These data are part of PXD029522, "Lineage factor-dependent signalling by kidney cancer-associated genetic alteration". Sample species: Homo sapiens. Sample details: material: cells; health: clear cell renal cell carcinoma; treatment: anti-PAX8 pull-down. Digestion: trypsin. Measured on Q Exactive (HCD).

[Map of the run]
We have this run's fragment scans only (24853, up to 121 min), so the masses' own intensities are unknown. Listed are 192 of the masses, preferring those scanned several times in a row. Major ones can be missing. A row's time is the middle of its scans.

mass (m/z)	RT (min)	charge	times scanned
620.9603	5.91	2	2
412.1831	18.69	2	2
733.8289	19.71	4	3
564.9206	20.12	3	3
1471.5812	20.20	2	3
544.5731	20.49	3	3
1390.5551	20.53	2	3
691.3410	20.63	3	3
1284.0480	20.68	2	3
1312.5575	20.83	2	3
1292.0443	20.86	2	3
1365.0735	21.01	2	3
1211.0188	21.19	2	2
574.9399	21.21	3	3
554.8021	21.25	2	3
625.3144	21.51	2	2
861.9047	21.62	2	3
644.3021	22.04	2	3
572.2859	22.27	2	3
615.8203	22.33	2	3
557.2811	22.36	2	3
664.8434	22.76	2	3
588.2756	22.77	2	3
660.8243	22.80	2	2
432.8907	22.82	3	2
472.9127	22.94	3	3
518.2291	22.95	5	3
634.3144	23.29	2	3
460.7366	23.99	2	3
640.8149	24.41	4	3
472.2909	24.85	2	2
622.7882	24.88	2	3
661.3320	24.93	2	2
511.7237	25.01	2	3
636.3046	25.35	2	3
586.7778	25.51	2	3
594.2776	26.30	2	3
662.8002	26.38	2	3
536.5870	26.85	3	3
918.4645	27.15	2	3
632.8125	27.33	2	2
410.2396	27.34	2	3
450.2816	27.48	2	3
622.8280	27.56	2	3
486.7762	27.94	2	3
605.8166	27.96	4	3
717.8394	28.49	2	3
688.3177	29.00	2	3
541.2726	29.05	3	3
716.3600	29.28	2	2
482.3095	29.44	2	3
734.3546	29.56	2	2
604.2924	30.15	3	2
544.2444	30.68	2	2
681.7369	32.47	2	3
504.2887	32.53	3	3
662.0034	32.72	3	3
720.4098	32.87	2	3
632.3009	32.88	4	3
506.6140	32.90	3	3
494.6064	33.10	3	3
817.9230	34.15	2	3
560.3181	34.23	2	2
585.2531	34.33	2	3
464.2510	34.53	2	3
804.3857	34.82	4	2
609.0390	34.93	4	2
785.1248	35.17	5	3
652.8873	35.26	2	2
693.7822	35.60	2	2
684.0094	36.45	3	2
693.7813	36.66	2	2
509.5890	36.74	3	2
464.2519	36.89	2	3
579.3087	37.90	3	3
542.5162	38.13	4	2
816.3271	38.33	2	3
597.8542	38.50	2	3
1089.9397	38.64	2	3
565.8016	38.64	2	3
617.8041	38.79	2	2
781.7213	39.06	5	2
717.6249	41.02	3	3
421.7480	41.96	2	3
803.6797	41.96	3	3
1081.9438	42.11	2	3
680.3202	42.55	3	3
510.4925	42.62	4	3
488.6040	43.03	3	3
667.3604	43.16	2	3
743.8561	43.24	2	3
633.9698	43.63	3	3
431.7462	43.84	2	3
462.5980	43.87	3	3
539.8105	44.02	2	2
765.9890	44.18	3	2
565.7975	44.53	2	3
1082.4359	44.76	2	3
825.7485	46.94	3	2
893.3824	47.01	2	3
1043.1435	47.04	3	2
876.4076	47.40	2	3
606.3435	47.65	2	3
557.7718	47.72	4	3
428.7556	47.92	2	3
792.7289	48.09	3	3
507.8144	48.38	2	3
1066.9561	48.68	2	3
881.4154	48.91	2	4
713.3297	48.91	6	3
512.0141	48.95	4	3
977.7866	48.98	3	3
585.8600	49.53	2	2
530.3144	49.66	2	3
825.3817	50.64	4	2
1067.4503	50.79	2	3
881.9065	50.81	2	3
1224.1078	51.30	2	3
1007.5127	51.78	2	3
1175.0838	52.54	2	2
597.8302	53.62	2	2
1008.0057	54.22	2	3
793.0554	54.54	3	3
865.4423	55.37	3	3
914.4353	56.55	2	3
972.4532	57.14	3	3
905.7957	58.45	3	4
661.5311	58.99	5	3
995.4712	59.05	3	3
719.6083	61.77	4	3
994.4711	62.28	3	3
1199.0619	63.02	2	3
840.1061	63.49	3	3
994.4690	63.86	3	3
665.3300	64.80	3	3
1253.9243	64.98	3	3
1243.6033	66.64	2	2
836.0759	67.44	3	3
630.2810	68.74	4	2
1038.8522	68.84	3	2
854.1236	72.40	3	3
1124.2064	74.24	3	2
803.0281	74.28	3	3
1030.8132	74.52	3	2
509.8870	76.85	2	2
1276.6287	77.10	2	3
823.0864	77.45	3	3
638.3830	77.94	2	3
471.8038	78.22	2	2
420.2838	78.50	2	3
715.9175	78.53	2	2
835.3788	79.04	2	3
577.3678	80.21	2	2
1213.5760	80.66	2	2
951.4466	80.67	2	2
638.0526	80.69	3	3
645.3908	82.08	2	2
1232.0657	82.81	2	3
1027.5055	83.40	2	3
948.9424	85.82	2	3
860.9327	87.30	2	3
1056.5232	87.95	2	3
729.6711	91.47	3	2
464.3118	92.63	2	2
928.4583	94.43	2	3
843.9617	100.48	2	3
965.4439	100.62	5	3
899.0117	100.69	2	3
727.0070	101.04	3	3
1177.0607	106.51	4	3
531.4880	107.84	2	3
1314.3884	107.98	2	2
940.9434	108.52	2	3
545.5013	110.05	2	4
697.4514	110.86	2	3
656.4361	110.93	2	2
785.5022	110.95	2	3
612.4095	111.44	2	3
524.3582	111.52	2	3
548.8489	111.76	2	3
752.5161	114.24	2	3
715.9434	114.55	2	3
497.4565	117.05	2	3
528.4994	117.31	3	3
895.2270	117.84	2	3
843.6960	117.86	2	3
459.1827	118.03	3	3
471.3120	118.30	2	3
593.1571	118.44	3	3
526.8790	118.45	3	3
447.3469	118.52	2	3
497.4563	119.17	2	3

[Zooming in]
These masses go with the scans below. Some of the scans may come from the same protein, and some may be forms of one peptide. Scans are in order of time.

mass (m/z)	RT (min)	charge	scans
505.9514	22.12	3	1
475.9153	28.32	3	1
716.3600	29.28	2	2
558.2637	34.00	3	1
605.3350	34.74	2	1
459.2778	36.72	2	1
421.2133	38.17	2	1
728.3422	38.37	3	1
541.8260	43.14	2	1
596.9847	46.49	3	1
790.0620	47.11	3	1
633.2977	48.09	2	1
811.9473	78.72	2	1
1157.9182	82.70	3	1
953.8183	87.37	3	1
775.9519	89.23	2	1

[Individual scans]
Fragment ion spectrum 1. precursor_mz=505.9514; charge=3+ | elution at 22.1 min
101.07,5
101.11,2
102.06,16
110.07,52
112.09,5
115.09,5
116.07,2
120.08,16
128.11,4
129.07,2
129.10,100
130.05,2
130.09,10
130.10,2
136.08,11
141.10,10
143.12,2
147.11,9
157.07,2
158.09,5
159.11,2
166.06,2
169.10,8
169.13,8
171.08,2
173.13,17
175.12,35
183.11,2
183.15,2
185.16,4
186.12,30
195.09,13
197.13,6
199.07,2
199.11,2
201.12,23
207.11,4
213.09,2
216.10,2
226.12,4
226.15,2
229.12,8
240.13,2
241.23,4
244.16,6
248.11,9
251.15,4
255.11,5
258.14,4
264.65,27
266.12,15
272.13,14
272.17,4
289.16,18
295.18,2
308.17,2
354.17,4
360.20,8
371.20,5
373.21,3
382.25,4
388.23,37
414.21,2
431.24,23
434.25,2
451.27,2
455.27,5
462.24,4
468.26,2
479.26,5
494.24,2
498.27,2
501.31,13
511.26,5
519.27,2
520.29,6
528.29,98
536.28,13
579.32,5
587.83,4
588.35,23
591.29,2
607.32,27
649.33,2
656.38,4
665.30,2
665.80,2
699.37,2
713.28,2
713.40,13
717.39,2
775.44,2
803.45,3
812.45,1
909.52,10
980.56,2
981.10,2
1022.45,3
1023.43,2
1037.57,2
Identified fragments: 175.12 is y1 | 289.16 is y2 | 360.20 is y3 | 431.24 is y4 | 528.29 is y5 | 264.65 is y5 2+ | 656.38 is y6 | 713.40 is y7 | 909.52 is y9 | 455.27 is y9 2+ | 980.56 is y10 | 587.83 is y12 2+ | 229.12 is b2 | 479.26 is b4 | 240.13 is b4 2+ | 536.28 is b5 | 607.32 is b6 | 158.09 is y1-NH3 | 272.13 is y2-NH3 | 414.21 is y4-NH3 | 511.26 is y5-NH3 | 201.12 is a2 | 451.27 is a4 | 579.32 is a6 | 101.07 is internal-GA-CO | 129.07 is internal-GA | 141.10 is internal-AP-CO | 169.10 is internal-AP | 169.13 is internal-PV-CO | 186.12 is internal-GK | 195.09 is internal-HG | 197.13 is internal-PV | 226.12 is internal-GAP | 226.15 is internal-KP | 251.15 is internal-IH | 266.12 is internal-HGA | 308.17 is internal-IHG | 382.25 is internal-PVGK | 101.11 is Imm-K | 110.07 is Imm-H | 112.09 is Imm-R-NH3
Candidate peptides:
- DLIHGAPVGKPAANR	almost certain
Source protein: Structural maintenance of chromosomes protein 1A (SMC1A, Q14683)

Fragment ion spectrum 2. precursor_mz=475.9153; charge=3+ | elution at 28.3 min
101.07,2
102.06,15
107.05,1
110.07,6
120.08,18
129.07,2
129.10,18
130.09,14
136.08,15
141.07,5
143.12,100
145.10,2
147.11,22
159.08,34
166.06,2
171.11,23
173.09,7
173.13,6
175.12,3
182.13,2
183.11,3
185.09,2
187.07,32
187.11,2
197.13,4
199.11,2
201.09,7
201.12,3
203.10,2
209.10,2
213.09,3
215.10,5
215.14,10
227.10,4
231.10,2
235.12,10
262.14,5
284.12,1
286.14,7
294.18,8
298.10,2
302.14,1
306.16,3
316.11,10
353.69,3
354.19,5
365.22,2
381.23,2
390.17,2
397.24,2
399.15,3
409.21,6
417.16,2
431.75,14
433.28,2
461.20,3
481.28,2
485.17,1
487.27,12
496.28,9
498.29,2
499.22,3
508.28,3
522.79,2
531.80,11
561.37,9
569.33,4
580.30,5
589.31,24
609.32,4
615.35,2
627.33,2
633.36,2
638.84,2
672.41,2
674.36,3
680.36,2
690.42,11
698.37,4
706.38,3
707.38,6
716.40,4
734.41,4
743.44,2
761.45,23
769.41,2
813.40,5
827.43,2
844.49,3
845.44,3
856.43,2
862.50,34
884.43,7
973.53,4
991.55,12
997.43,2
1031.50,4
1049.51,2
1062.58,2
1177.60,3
Identified fragments: 147.11 is y1 | 262.14 is y2 | 609.32 is y5 | 680.36 is y6 | 827.43 is y7 | 215.14 is b2 | 129.10 is y1-H2O | 130.09 is y1-NH3 | 197.13 is b2-H2O | 120.08 is Imm-F
Candidate peptides:
- TLNNK(fo)FASFIDK	less likely
Source protein: Keratin, type II cytoskeletal 2 epidermal (KRT2, P35908) (or a close relative), a common contaminant, if the peptide is right

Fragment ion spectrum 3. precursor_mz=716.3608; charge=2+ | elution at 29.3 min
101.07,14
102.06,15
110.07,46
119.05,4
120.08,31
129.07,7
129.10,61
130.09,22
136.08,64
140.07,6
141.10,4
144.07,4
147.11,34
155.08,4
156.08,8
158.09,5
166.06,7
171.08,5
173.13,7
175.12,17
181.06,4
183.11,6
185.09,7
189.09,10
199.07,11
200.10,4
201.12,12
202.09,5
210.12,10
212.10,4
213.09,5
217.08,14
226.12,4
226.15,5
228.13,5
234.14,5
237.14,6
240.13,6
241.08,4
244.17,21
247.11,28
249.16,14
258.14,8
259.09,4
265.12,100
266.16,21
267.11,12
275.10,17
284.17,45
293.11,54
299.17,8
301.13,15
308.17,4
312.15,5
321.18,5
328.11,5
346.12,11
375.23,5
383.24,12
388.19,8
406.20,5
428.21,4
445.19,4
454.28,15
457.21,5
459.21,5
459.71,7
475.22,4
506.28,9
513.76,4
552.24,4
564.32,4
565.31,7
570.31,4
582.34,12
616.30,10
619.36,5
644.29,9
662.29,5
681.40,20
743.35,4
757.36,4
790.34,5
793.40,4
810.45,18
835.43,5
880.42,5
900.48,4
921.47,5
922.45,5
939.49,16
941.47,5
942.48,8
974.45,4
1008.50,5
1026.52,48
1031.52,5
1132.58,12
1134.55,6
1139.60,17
Identified fragments: 147.11 is y1 | 284.17 is y2 | 383.24 is y3 | 454.28 is y4 | 582.34 is y5 | 681.40 is y6 | 810.45 is y7 | 939.49 is y8 | 1026.52 is y9 | 513.76 is y9 2+ | 1139.60 is y10 | 570.31 is y10 2+ | 293.11 is b2 | 406.20 is b3 | 129.10 is y1-H2O | 130.09 is y1-NH3 | 266.16 is y2-H2O | 565.31 is y5-NH3 | 921.47 is y8-H2O | 922.45 is y8-NH3 | 1008.50 is y9-H2O | 275.10 is b2-H2O | 388.19 is b3-H2O | 475.22 is b4-H2O | 102.06 is a1 | 265.12 is a2 | 173.13 is internal-LS-CO | 183.11 is internal-LS-H2O | 189.09 is internal-SE-CO | 199.07 is internal-SE-H2O | 200.10 is internal-QA | 201.12 is internal-LS | 217.08 is internal-SE | 228.13 is internal-VQ | 237.14 is internal-VH | 241.08 is internal-EE-H2O | 259.09 is internal-EE | 299.17 is internal-VQA | 308.17 is internal-AVH | 328.11 is internal-SEE-H2O | 346.12 is internal-SEE | 428.21 is internal-EVQA | 445.19 is internal-SEEV | 459.21 is internal-LSEE | 101.07 is Imm-Q | 110.07 is Imm-H | 136.08 is Imm-Y
Candidate peptides:
- EYLSEEVQAVHK	almost certain
Source protein: Ubiquitin carboxyl-terminal hydrolase 39 (USP39, Q53GS9)

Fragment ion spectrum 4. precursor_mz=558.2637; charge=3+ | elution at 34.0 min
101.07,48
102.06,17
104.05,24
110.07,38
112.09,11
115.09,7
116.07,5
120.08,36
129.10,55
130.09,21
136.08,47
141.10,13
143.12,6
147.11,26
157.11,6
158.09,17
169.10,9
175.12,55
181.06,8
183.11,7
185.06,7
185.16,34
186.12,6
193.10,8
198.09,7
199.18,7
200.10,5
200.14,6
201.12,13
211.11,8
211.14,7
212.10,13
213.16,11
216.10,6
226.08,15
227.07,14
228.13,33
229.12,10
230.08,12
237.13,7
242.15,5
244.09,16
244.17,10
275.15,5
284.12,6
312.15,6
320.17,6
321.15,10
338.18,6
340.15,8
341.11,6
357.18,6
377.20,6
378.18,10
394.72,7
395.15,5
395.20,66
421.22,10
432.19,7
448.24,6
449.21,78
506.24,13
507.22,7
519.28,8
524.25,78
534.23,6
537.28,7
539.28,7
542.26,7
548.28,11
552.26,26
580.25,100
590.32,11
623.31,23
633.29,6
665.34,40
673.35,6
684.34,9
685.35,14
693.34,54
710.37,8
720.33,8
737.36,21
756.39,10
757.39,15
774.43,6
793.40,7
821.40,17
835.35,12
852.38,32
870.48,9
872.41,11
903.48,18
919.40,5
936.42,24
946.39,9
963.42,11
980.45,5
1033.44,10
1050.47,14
Identified fragments: 175.12 is y1 | 338.18 is y2 | 395.20 is y3 | 524.25 is y4 | 623.31 is y5 | 737.36 is y6 | 852.38 is y7 | 320.17 is b2 | 449.21 is b3 | 580.25 is b4 | 693.34 is b5 | 821.40 is b6 | 936.42 is b7 | 1050.47 is b8 | 157.11 is y1-H2O | 158.09 is y1-NH3 | 321.15 is y2-NH3 | 378.18 is y3-NH3 | 506.24 is y4-H2O | 507.22 is y4-NH3 | 720.33 is y6-NH3 | 835.35 is y7-NH3 | 963.42 is y8-NH3 | 432.19 is b3-NH3 | 919.40 is b7-NH3 | 1033.44 is b8-NH3 | 421.22 is a3 | 665.34 is a5 | 793.40 is a6 | 552.26 is p-H2O 3+ | 201.12 is internal-VE-CO | 211.11 is internal-VE-H2O | 216.10 is internal-QD-CO | 229.12 is internal-VE | 230.08 is internal-DN | 242.15 is internal-LQ | 244.09 is internal-QD | 357.18 is internal-LQD | 101.07 is Imm-Q | 102.06 is Imm-E | 104.05 is Imm-M | 112.09 is Imm-R-NH3 | 136.08 is Imm-Y
Candidate peptides:
- RYEMLQDNVEGYR	almost certain
Source protein: Nucleoprotein TPR (TPR, P12270)

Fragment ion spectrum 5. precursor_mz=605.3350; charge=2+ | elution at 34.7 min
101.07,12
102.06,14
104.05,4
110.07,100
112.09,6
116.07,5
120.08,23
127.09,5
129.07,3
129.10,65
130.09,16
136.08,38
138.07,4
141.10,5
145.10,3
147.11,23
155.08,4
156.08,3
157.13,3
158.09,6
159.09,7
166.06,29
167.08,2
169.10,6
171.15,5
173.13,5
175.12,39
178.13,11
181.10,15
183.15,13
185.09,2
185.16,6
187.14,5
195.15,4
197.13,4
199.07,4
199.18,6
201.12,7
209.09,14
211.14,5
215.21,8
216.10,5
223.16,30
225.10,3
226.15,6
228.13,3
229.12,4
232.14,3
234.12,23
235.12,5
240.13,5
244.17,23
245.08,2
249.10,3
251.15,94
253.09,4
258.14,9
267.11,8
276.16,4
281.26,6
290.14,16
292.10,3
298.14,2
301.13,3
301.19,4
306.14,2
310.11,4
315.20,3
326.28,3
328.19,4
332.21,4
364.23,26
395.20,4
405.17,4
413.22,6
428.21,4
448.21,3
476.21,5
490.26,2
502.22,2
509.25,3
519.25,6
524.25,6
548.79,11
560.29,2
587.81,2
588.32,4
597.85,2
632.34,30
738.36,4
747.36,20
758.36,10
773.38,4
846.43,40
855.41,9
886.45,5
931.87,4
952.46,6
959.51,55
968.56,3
Identified fragments: 175.12 is y1 | 448.21 is y4 | 519.25 is y5 | 632.34 is y6 | 747.36 is y7 | 846.43 is y8 | 959.51 is y9 | 548.79 is y10 2+ | 251.15 is b2 | 364.23 is b3 | 158.09 is y1-NH3 | 502.22 is y5-NH3 | 223.16 is a2 | 101.07 is internal-AG-CO | 129.07 is internal-AG | 201.12 is internal-DL-CO | 216.10 is internal-AGS | 229.12 is internal-DL | 328.19 is internal-LVD | 102.06 is Imm-E | 110.07 is Imm-H | 112.09 is Imm-R-NH3
Candidate peptides:
- LHLVDLAGSER	almost certain
Source protein: Chromosome-associated kinesin KIF4A (KIF4A, O95239) (or a close relative)

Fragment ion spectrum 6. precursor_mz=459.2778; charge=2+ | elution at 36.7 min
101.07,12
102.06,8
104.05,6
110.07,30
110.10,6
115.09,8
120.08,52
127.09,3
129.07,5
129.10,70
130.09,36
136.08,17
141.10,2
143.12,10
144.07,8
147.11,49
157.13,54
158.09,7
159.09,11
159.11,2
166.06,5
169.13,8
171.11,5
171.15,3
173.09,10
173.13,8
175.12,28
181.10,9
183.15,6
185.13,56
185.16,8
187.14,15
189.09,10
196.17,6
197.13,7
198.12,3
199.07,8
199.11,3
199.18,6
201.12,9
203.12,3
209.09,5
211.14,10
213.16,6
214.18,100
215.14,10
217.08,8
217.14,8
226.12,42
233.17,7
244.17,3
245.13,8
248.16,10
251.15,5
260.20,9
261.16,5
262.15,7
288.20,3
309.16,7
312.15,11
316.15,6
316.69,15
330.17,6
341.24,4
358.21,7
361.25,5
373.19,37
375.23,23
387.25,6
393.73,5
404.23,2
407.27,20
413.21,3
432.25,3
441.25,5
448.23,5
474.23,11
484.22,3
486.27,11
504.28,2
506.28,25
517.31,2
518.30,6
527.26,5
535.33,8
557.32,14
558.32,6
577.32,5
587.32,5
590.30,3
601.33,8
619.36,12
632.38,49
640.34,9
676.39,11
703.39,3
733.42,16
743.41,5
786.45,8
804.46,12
Identified fragments: 147.11 is y1 | 260.20 is y2 | 407.27 is y3 | 535.33 is y4 | 632.38 is y5 | 316.69 is y5 2+ | 733.42 is y6 | 804.46 is y7 | 185.13 is b2 | 129.10 is y1-H2O | 130.09 is y1-NH3 | 517.31 is y4-H2O | 518.30 is y4-NH3 | 358.21 is y6-H2O 2+ | 786.45 is y7-H2O | 393.73 is y7-H2O 2+ | 640.34 is b6-H2O | 157.13 is a2 | 373.19 is internal-PQF | 474.23 is internal-TPQF | 486.27 is internal-PQFI | 101.07 is Imm-Q | 120.08 is Imm-F
Candidate peptides:
- LATPQFIK	about even
- LATPQFLK	about even
Source protein: Circadian locomoter output cycles protein kaput (CLOCK, O15516) (or a close relative)

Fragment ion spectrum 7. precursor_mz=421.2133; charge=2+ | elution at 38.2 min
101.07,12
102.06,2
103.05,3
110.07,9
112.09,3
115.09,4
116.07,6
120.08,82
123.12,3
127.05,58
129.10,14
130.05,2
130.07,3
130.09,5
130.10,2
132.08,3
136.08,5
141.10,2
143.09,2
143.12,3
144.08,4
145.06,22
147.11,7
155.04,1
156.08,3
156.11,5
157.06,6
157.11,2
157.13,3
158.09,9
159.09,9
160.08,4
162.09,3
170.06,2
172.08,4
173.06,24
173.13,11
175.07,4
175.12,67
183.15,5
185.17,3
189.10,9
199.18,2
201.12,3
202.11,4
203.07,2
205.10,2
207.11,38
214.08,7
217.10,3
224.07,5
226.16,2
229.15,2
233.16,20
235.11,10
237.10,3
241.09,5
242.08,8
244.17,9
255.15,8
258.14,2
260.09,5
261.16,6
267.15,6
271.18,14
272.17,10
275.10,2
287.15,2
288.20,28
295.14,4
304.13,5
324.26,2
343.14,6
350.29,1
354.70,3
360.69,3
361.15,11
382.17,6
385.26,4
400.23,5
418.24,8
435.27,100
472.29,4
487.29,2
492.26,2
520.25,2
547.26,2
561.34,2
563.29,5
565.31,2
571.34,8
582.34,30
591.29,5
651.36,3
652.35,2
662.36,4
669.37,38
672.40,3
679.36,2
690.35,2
Identified fragments: 175.12 is y1 | 288.20 is y2 | 435.27 is y3 | 582.34 is y4 | 669.37 is y5 | 173.06 is b2 | 260.09 is b3 | 157.11 is y1-H2O | 158.09 is y1-NH3 | 271.18 is y2-NH3 | 418.24 is y3-NH3 | 565.31 is y4-NH3 | 651.36 is y5-H2O | 155.04 is b2-H2O | 242.08 is b3-H2O | 145.06 is a2 | 175.07 is internal-DS-CO | 203.07 is internal-DS | 207.11 is internal-SF-CO | 217.10 is internal-SF-H2O | 233.16 is internal-FI-CO | 235.11 is internal-SF | 261.16 is internal-FI | 267.15 is internal-FF-CO | 295.14 is internal-FF | 382.17 is internal-SFF | 112.09 is Imm-R-NH3 | 120.08 is Imm-F
Candidate peptides:
- GDSFFIR	almost certain
Source protein: Tight junction protein 2 (TJP2, Q9UDY2)

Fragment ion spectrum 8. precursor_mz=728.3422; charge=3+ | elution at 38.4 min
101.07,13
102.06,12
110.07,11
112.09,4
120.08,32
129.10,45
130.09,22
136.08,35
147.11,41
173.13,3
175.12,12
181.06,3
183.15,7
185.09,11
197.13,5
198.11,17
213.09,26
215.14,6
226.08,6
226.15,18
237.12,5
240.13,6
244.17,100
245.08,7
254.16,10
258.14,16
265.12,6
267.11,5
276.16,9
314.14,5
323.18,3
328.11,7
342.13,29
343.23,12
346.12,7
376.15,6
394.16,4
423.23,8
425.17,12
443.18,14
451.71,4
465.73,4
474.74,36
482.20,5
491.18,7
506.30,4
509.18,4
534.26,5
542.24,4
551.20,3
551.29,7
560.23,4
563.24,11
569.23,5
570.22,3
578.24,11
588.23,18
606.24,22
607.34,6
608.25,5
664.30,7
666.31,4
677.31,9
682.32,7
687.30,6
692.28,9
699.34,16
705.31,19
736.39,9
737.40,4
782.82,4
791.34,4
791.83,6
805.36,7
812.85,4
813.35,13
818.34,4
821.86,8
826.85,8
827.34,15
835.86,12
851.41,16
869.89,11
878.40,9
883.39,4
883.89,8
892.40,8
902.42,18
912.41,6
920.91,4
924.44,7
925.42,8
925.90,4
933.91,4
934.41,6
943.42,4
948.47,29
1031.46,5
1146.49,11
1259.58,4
Identified fragments: 175.12 is y1 | 563.24 is y5 | 692.28 is y6 | 805.36 is y7 | 902.42 is y8 | 451.71 is y8 2+ | 1031.46 is y9 | 1146.49 is y10 | 1259.58 is y11 | 851.41 is y14 2+ | 267.11 is b2 | 482.20 is b5 | 569.23 is b6 | 682.32 is b7 | 924.44 is b8 | 664.30 is b7-H2O | 102.06 is Imm-E | 110.07 is Imm-H | 112.09 is Imm-R-NH3
Candidate peptides:
- HESGASIK(glut)IDEPLEGSEDR	about even
Source protein: Heterogeneous nuclear ribonucleoprotein K (HNRNPK, P61978), if the peptide is right

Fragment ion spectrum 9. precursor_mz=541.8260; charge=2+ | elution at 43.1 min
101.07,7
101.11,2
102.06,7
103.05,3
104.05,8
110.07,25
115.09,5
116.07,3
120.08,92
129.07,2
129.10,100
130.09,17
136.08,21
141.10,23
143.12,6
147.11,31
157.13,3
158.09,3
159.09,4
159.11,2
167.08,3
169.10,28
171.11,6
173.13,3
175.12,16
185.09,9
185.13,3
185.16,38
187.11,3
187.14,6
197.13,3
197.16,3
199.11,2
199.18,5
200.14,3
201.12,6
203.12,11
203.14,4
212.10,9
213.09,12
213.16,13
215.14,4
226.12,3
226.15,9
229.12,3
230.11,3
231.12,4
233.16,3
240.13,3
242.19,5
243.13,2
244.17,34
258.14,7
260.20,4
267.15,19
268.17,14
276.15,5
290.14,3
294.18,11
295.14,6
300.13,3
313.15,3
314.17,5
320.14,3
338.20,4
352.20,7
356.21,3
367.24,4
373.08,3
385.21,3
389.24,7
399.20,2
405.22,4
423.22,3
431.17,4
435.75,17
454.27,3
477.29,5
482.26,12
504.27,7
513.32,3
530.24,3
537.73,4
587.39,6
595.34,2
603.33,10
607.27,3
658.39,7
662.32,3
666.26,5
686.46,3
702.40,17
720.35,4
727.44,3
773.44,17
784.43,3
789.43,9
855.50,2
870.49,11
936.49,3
Identified fragments: 147.11 is y1 | 276.15 is y2 | 389.24 is y3 | 504.27 is y4 | 603.33 is y5 | 702.40 is y6 | 773.44 is y7 | 870.49 is y8 | 435.75 is y8 2+ | 213.16 is b2 | 129.10 is y1-H2O | 130.09 is y1-NH3 | 258.14 is y2-H2O | 185.16 is a2 | 268.17 is internal-PAV | 314.17 is internal-VVD | 367.24 is internal-PAVV | 385.21 is internal-AVVD | 482.26 is internal-PAVVD | 595.34 is internal-PAVVDI | 101.11 is Imm-K | 102.06 is Imm-E
Candidate peptides:
- VLPAVVDIEK	almost certain
Source protein: Very large A-kinase anchor protein (CRYBG3, Q68DQ2)

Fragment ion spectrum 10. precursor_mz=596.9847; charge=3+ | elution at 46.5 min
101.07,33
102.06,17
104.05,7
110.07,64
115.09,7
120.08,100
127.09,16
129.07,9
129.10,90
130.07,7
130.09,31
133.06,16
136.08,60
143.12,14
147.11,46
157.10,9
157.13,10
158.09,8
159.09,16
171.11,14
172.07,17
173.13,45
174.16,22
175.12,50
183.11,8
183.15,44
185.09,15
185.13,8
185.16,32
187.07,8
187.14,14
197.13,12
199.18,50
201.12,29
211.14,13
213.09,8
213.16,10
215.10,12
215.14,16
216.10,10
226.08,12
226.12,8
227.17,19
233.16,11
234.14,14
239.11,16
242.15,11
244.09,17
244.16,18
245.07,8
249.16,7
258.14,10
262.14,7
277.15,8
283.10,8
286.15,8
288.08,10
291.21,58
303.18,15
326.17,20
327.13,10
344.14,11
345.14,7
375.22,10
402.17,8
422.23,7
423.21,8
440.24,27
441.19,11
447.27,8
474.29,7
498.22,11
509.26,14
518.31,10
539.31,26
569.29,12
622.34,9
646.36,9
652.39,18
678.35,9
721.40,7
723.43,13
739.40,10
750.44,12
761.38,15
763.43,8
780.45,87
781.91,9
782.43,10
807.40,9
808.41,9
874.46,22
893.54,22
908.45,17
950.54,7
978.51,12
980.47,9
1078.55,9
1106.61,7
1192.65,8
Identified fragments: 175.12 is y1 | 303.18 is y2 | 440.24 is y3 | 539.31 is y4 | 652.39 is y5 | 723.43 is y6 | 780.45 is y7 | 893.54 is y8 | 447.27 is y8 2+ | 1192.65 is y11 | 211.14 is b2 | 326.17 is b3 | 498.22 is b5 | 158.09 is y1-NH3 | 286.15 is y2-NH3 | 422.23 is y3-H2O | 423.21 is y3-NH3 | 763.43 is y7-NH3 | 183.15 is a2 | 242.15 is internal-LGA | 288.08 is internal-DDG | 344.14 is internal-LDD | 101.07 is Imm-Q | 110.07 is Imm-H
Candidate peptides:
- PLDDGVGNQLGALVHQR	almost certain
Source protein: Far upstream element-binding protein 3 (FUBP3, Q96I24)

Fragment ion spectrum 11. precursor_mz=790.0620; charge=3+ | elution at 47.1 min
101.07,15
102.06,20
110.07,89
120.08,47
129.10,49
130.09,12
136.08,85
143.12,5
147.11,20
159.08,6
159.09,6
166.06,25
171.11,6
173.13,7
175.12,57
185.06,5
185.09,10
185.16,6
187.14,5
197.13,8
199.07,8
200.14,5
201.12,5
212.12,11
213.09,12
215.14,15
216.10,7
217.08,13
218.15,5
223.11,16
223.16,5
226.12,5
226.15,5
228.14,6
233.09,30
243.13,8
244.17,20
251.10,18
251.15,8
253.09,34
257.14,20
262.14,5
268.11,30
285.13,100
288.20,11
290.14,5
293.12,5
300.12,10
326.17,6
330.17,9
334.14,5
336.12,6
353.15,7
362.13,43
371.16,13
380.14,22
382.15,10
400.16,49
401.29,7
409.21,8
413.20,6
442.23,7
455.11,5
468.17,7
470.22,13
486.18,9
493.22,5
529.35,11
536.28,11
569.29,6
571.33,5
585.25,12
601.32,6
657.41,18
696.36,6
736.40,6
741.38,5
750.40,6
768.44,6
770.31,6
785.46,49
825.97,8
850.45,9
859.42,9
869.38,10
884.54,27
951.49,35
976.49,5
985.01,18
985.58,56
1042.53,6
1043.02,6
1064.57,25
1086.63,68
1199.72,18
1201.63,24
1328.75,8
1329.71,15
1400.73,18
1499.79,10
Identified fragments: 175.12 is y1 | 290.14 is y2 | 536.28 is y4 | 736.40 is y6 | 850.45 is y7 | 951.49 is y8 | 1064.57 is y9 | 1201.63 is y10 | 601.32 is y10 2+ | 1400.73 is y12 | 1499.79 is y13 | 750.40 is y13 2+ | 985.01 is y18 2+ | 1042.53 is y19 2+ | 285.13 is b2 | 400.16 is b3 | 770.31 is b7 | 869.38 is b8 | 976.49 is y18-NH3 2+ | 382.15 is b3-H2O | 257.14 is a2 | 300.12 is internal-PDS | 371.16 is internal-PDSA | 470.22 is internal-PDSAV | 569.29 is internal-PDSAVV | 101.07 is Imm-Q | 110.07 is Imm-H | 120.08 is Imm-F
Candidate peptides:
- FHDPDSAVVAQHLTNTVFVDR	almost certain
Source protein: Serine/arginine-rich splicing factor 11 (SRSF11, Q05519)

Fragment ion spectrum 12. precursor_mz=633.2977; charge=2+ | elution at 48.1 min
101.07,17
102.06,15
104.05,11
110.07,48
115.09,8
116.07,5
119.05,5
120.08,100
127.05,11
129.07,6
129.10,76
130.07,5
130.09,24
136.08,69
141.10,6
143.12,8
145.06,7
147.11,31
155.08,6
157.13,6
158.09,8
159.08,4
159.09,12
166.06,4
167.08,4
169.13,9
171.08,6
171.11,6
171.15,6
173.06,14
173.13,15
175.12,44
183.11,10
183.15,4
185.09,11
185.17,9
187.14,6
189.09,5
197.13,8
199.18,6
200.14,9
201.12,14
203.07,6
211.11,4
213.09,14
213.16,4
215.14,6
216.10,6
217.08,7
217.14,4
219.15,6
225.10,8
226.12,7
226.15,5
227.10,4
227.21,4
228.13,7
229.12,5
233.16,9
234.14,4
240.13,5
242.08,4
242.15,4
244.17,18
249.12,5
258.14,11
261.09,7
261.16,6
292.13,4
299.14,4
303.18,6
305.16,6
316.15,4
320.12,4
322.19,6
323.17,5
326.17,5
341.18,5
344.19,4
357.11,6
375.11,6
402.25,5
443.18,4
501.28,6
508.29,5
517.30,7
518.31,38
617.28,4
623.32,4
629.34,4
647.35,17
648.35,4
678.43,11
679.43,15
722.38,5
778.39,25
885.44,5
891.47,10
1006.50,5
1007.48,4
Identified fragments: 175.12 is y1 | 322.19 is y2 | 518.31 is y4 | 647.35 is y5 | 778.39 is y6 | 891.47 is y7 | 1006.50 is y8 | 173.06 is b2 | 375.11 is b4 | 158.09 is y1-NH3 | 305.16 is y2-NH3 | 501.28 is y4-NH3 | 629.34 is y5-H2O | 242.08 is b3-H2O | 357.11 is b4-H2O | 145.06 is a2 | 316.15 is internal-SDL | 344.19 is internal-PVF | 102.06 is Imm-E | 104.05 is Imm-M | 120.08 is Imm-F
Candidate peptides:
- GDSDLMEPVFR	almost certain
Source protein: Tonsoku-like protein (TONSL, Q96HA7)

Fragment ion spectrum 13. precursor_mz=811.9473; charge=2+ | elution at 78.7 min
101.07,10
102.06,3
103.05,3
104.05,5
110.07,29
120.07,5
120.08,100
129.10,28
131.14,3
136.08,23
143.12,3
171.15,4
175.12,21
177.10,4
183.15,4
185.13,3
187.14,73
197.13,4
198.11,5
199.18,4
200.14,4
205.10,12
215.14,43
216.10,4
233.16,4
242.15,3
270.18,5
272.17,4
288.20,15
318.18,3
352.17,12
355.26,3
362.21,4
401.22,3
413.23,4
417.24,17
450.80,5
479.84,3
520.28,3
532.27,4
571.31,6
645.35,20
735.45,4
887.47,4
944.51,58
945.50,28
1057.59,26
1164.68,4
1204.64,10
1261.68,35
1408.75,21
Identified fragments: 175.12 is y1 | 288.20 is y2 | 417.24 is y3 | 532.27 is y4 | 645.35 is y5 | 887.47 is y6 | 944.51 is y7 | 1057.59 is y8 | 1204.64 is y9 | 1261.68 is y10 | 1408.75 is y11 | 215.14 is b2 | 362.21 is b3 | 520.28 is y8-H2O 2+ | 197.13 is b2-H2O | 401.22 is b4-H2O | 187.14 is a2 | 177.10 is internal-FG-CO | 205.10 is internal-FG | 318.18 is internal-LFG | 352.17 is internal-FGF | 102.06 is Imm-E | 120.08 is Imm-F
Candidate peptides:
- TLFGFLGK(glut)IDELR	highly likely
Source protein: Serine/arginine-rich splicing factor 11 (SRSF11, Q05519)

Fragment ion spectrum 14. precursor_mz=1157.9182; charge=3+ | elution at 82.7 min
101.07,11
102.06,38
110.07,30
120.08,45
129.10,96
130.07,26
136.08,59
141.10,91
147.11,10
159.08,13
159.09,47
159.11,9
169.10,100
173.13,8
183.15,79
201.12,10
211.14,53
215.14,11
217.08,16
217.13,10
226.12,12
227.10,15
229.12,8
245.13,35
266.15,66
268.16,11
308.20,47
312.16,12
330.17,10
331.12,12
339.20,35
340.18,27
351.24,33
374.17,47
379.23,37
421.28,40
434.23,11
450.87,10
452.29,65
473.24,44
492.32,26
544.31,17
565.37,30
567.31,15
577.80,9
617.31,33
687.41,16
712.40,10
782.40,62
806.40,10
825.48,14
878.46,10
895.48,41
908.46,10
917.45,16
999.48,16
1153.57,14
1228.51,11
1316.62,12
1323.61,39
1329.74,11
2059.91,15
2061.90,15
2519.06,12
Identified fragments: 147.11 is y1 | 687.41 is y6 | 917.45 is y8 | 1153.57 is y10 | 1316.62 is y11 | 2059.91 is y18 | 169.10 is b2 | 266.15 is b3 | 379.23 is b4 | 492.32 is b5 | 712.40 is b7 | 825.48 is b8 | 129.10 is y1-H2O | 201.12 is y2-NH3 | 999.48 is y9-NH3 | 141.10 is a2 | 351.24 is a4 | 308.20 is internal-PPI | 374.17 is internal-PFE | 421.28 is internal-PPII | 473.24 is internal-PFEV | 544.31 is internal-PIIGY | 102.06 is Imm-E | 110.07 is Imm-H | 120.08 is Imm-F | 136.08 is Imm-Y
Candidate peptides:
- APPIIGYLPFEVLGTSGYDYYHVDDLENLAK via the M+2 peak	highly likely
Source protein: Circadian locomoter output cycles protein kaput (CLOCK, O15516)

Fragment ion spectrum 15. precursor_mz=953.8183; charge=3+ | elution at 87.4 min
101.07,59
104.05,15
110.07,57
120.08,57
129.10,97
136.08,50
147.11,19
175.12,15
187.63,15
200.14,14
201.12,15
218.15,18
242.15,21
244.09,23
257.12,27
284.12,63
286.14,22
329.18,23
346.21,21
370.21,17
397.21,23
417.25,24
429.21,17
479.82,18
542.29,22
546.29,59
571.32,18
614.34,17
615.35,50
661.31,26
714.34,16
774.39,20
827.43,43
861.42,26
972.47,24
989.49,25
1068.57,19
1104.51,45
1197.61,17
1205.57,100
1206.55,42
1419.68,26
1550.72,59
Identified fragments: 147.11 is y1 | 218.15 is y2 | 346.21 is y3 | 417.25 is y4 | 546.29 is y5 | 661.31 is y6 | 774.39 is y7 | 861.42 is y8 | 989.49 is y9 | 1104.51 is y10 | 1205.57 is y11 | 1419.68 is y13 | 1550.72 is y14 | 429.21 is b4 | 542.29 is b5 | 714.34 is b7 | 827.43 is b8 | 1068.57 is b10 | 129.10 is y1-H2O | 200.14 is y2-H2O | 201.12 is y2-NH3 | 329.18 is y3-NH3 | 972.47 is y9-NH3 | 242.15 is internal-LQ | 244.09 is internal-QD | 257.12 is internal-QQ | 286.14 is internal-DIG | 370.21 is internal-LQQ | 101.07 is Imm-Q | 104.05 is Imm-M
Candidate peptides:
- GKQDIGDILQQIMTITDQSLDEAQAK	almost certain
Source protein: Pre-B-cell leukemia transcription factor 2 (PBX2, P40425)

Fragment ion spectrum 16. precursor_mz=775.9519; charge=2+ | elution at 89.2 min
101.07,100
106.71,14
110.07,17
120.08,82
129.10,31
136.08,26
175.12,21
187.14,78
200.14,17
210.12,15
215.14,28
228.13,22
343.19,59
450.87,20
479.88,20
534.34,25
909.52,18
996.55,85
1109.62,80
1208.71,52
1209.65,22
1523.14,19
Identified fragments: 175.12 is y1 | 534.34 is y4 | 909.52 is y7 | 996.55 is y8 | 1109.62 is y9 | 1208.71 is y10 | 215.14 is b2 | 343.19 is b3 | 187.14 is a2 | 200.14 is internal-QV-CO | 228.13 is internal-QV | 101.07 is Imm-Q | 120.08 is Imm-F
Candidate peptides:
- TLQVISFIDVLFR	almost certain
Source protein: Helicase ARIP4 (RAD54L2, Q9Y4B4)

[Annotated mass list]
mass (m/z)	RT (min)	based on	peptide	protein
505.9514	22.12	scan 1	DLIHGAPVGKPAANR	SMC1A
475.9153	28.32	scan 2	TLNNK(fo)FASFIDK (only a guess)	KRT2 (or a close relative), a contaminant, if the peptide is right
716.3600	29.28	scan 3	EYLSEEVQAVHK	USP39
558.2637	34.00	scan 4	RYEMLQDNVEGYR	TPR
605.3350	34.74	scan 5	LHLVDLAGSER	KIF4A (or a close relative)
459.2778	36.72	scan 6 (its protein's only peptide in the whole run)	LATPQFIK (I or L uncertain)	CLOCK (or a close relative) (rests on one peptide)
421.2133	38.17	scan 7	GDSFFIR	TJP2
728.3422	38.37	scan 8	HESGASIK(glut)IDEPLEGSEDR (only a guess)	HNRNPK, if the peptide is right
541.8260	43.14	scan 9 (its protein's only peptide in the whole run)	VLPAVVDIEK	CRYBG3 (rests on one peptide)
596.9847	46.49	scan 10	PLDDGVGNQLGALVHQR	FUBP3
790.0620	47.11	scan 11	FHDPDSAVVAQHLTNTVFVDR	SRSF11
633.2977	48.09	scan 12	GDSDLMEPVFR	TONSL
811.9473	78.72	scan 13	TLFGFLGK(glut)IDELR	SRSF11
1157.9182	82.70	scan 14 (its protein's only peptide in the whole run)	APPIIGYLPFEVLGTSGYDYYHVDDLENLAK via the M+2 peak	CLOCK (rests on one peptide)
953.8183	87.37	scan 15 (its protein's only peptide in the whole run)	GKQDIGDILQQIMTITDQSLDEAQAK	PBX2 (rests on one peptide)
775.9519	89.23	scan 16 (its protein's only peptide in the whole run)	TLQVISFIDVLFR	RAD54L2 (rests on one peptide)

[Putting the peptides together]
- Scans 6 and 14: 2 peptides of Circadian locomoter output cycles protein kaput (CLOCK, O15516). These scans cover residues 257-264 and 293-323 of its 846 residues. 1 of the peptides could also come from a close relative.
- Scans 11 and 13: 2 peptides of Serine/arginine-rich splicing factor 11 (SRSF11, Q05519). These scans cover residues 51-63 and 83-103 of its 484 residues.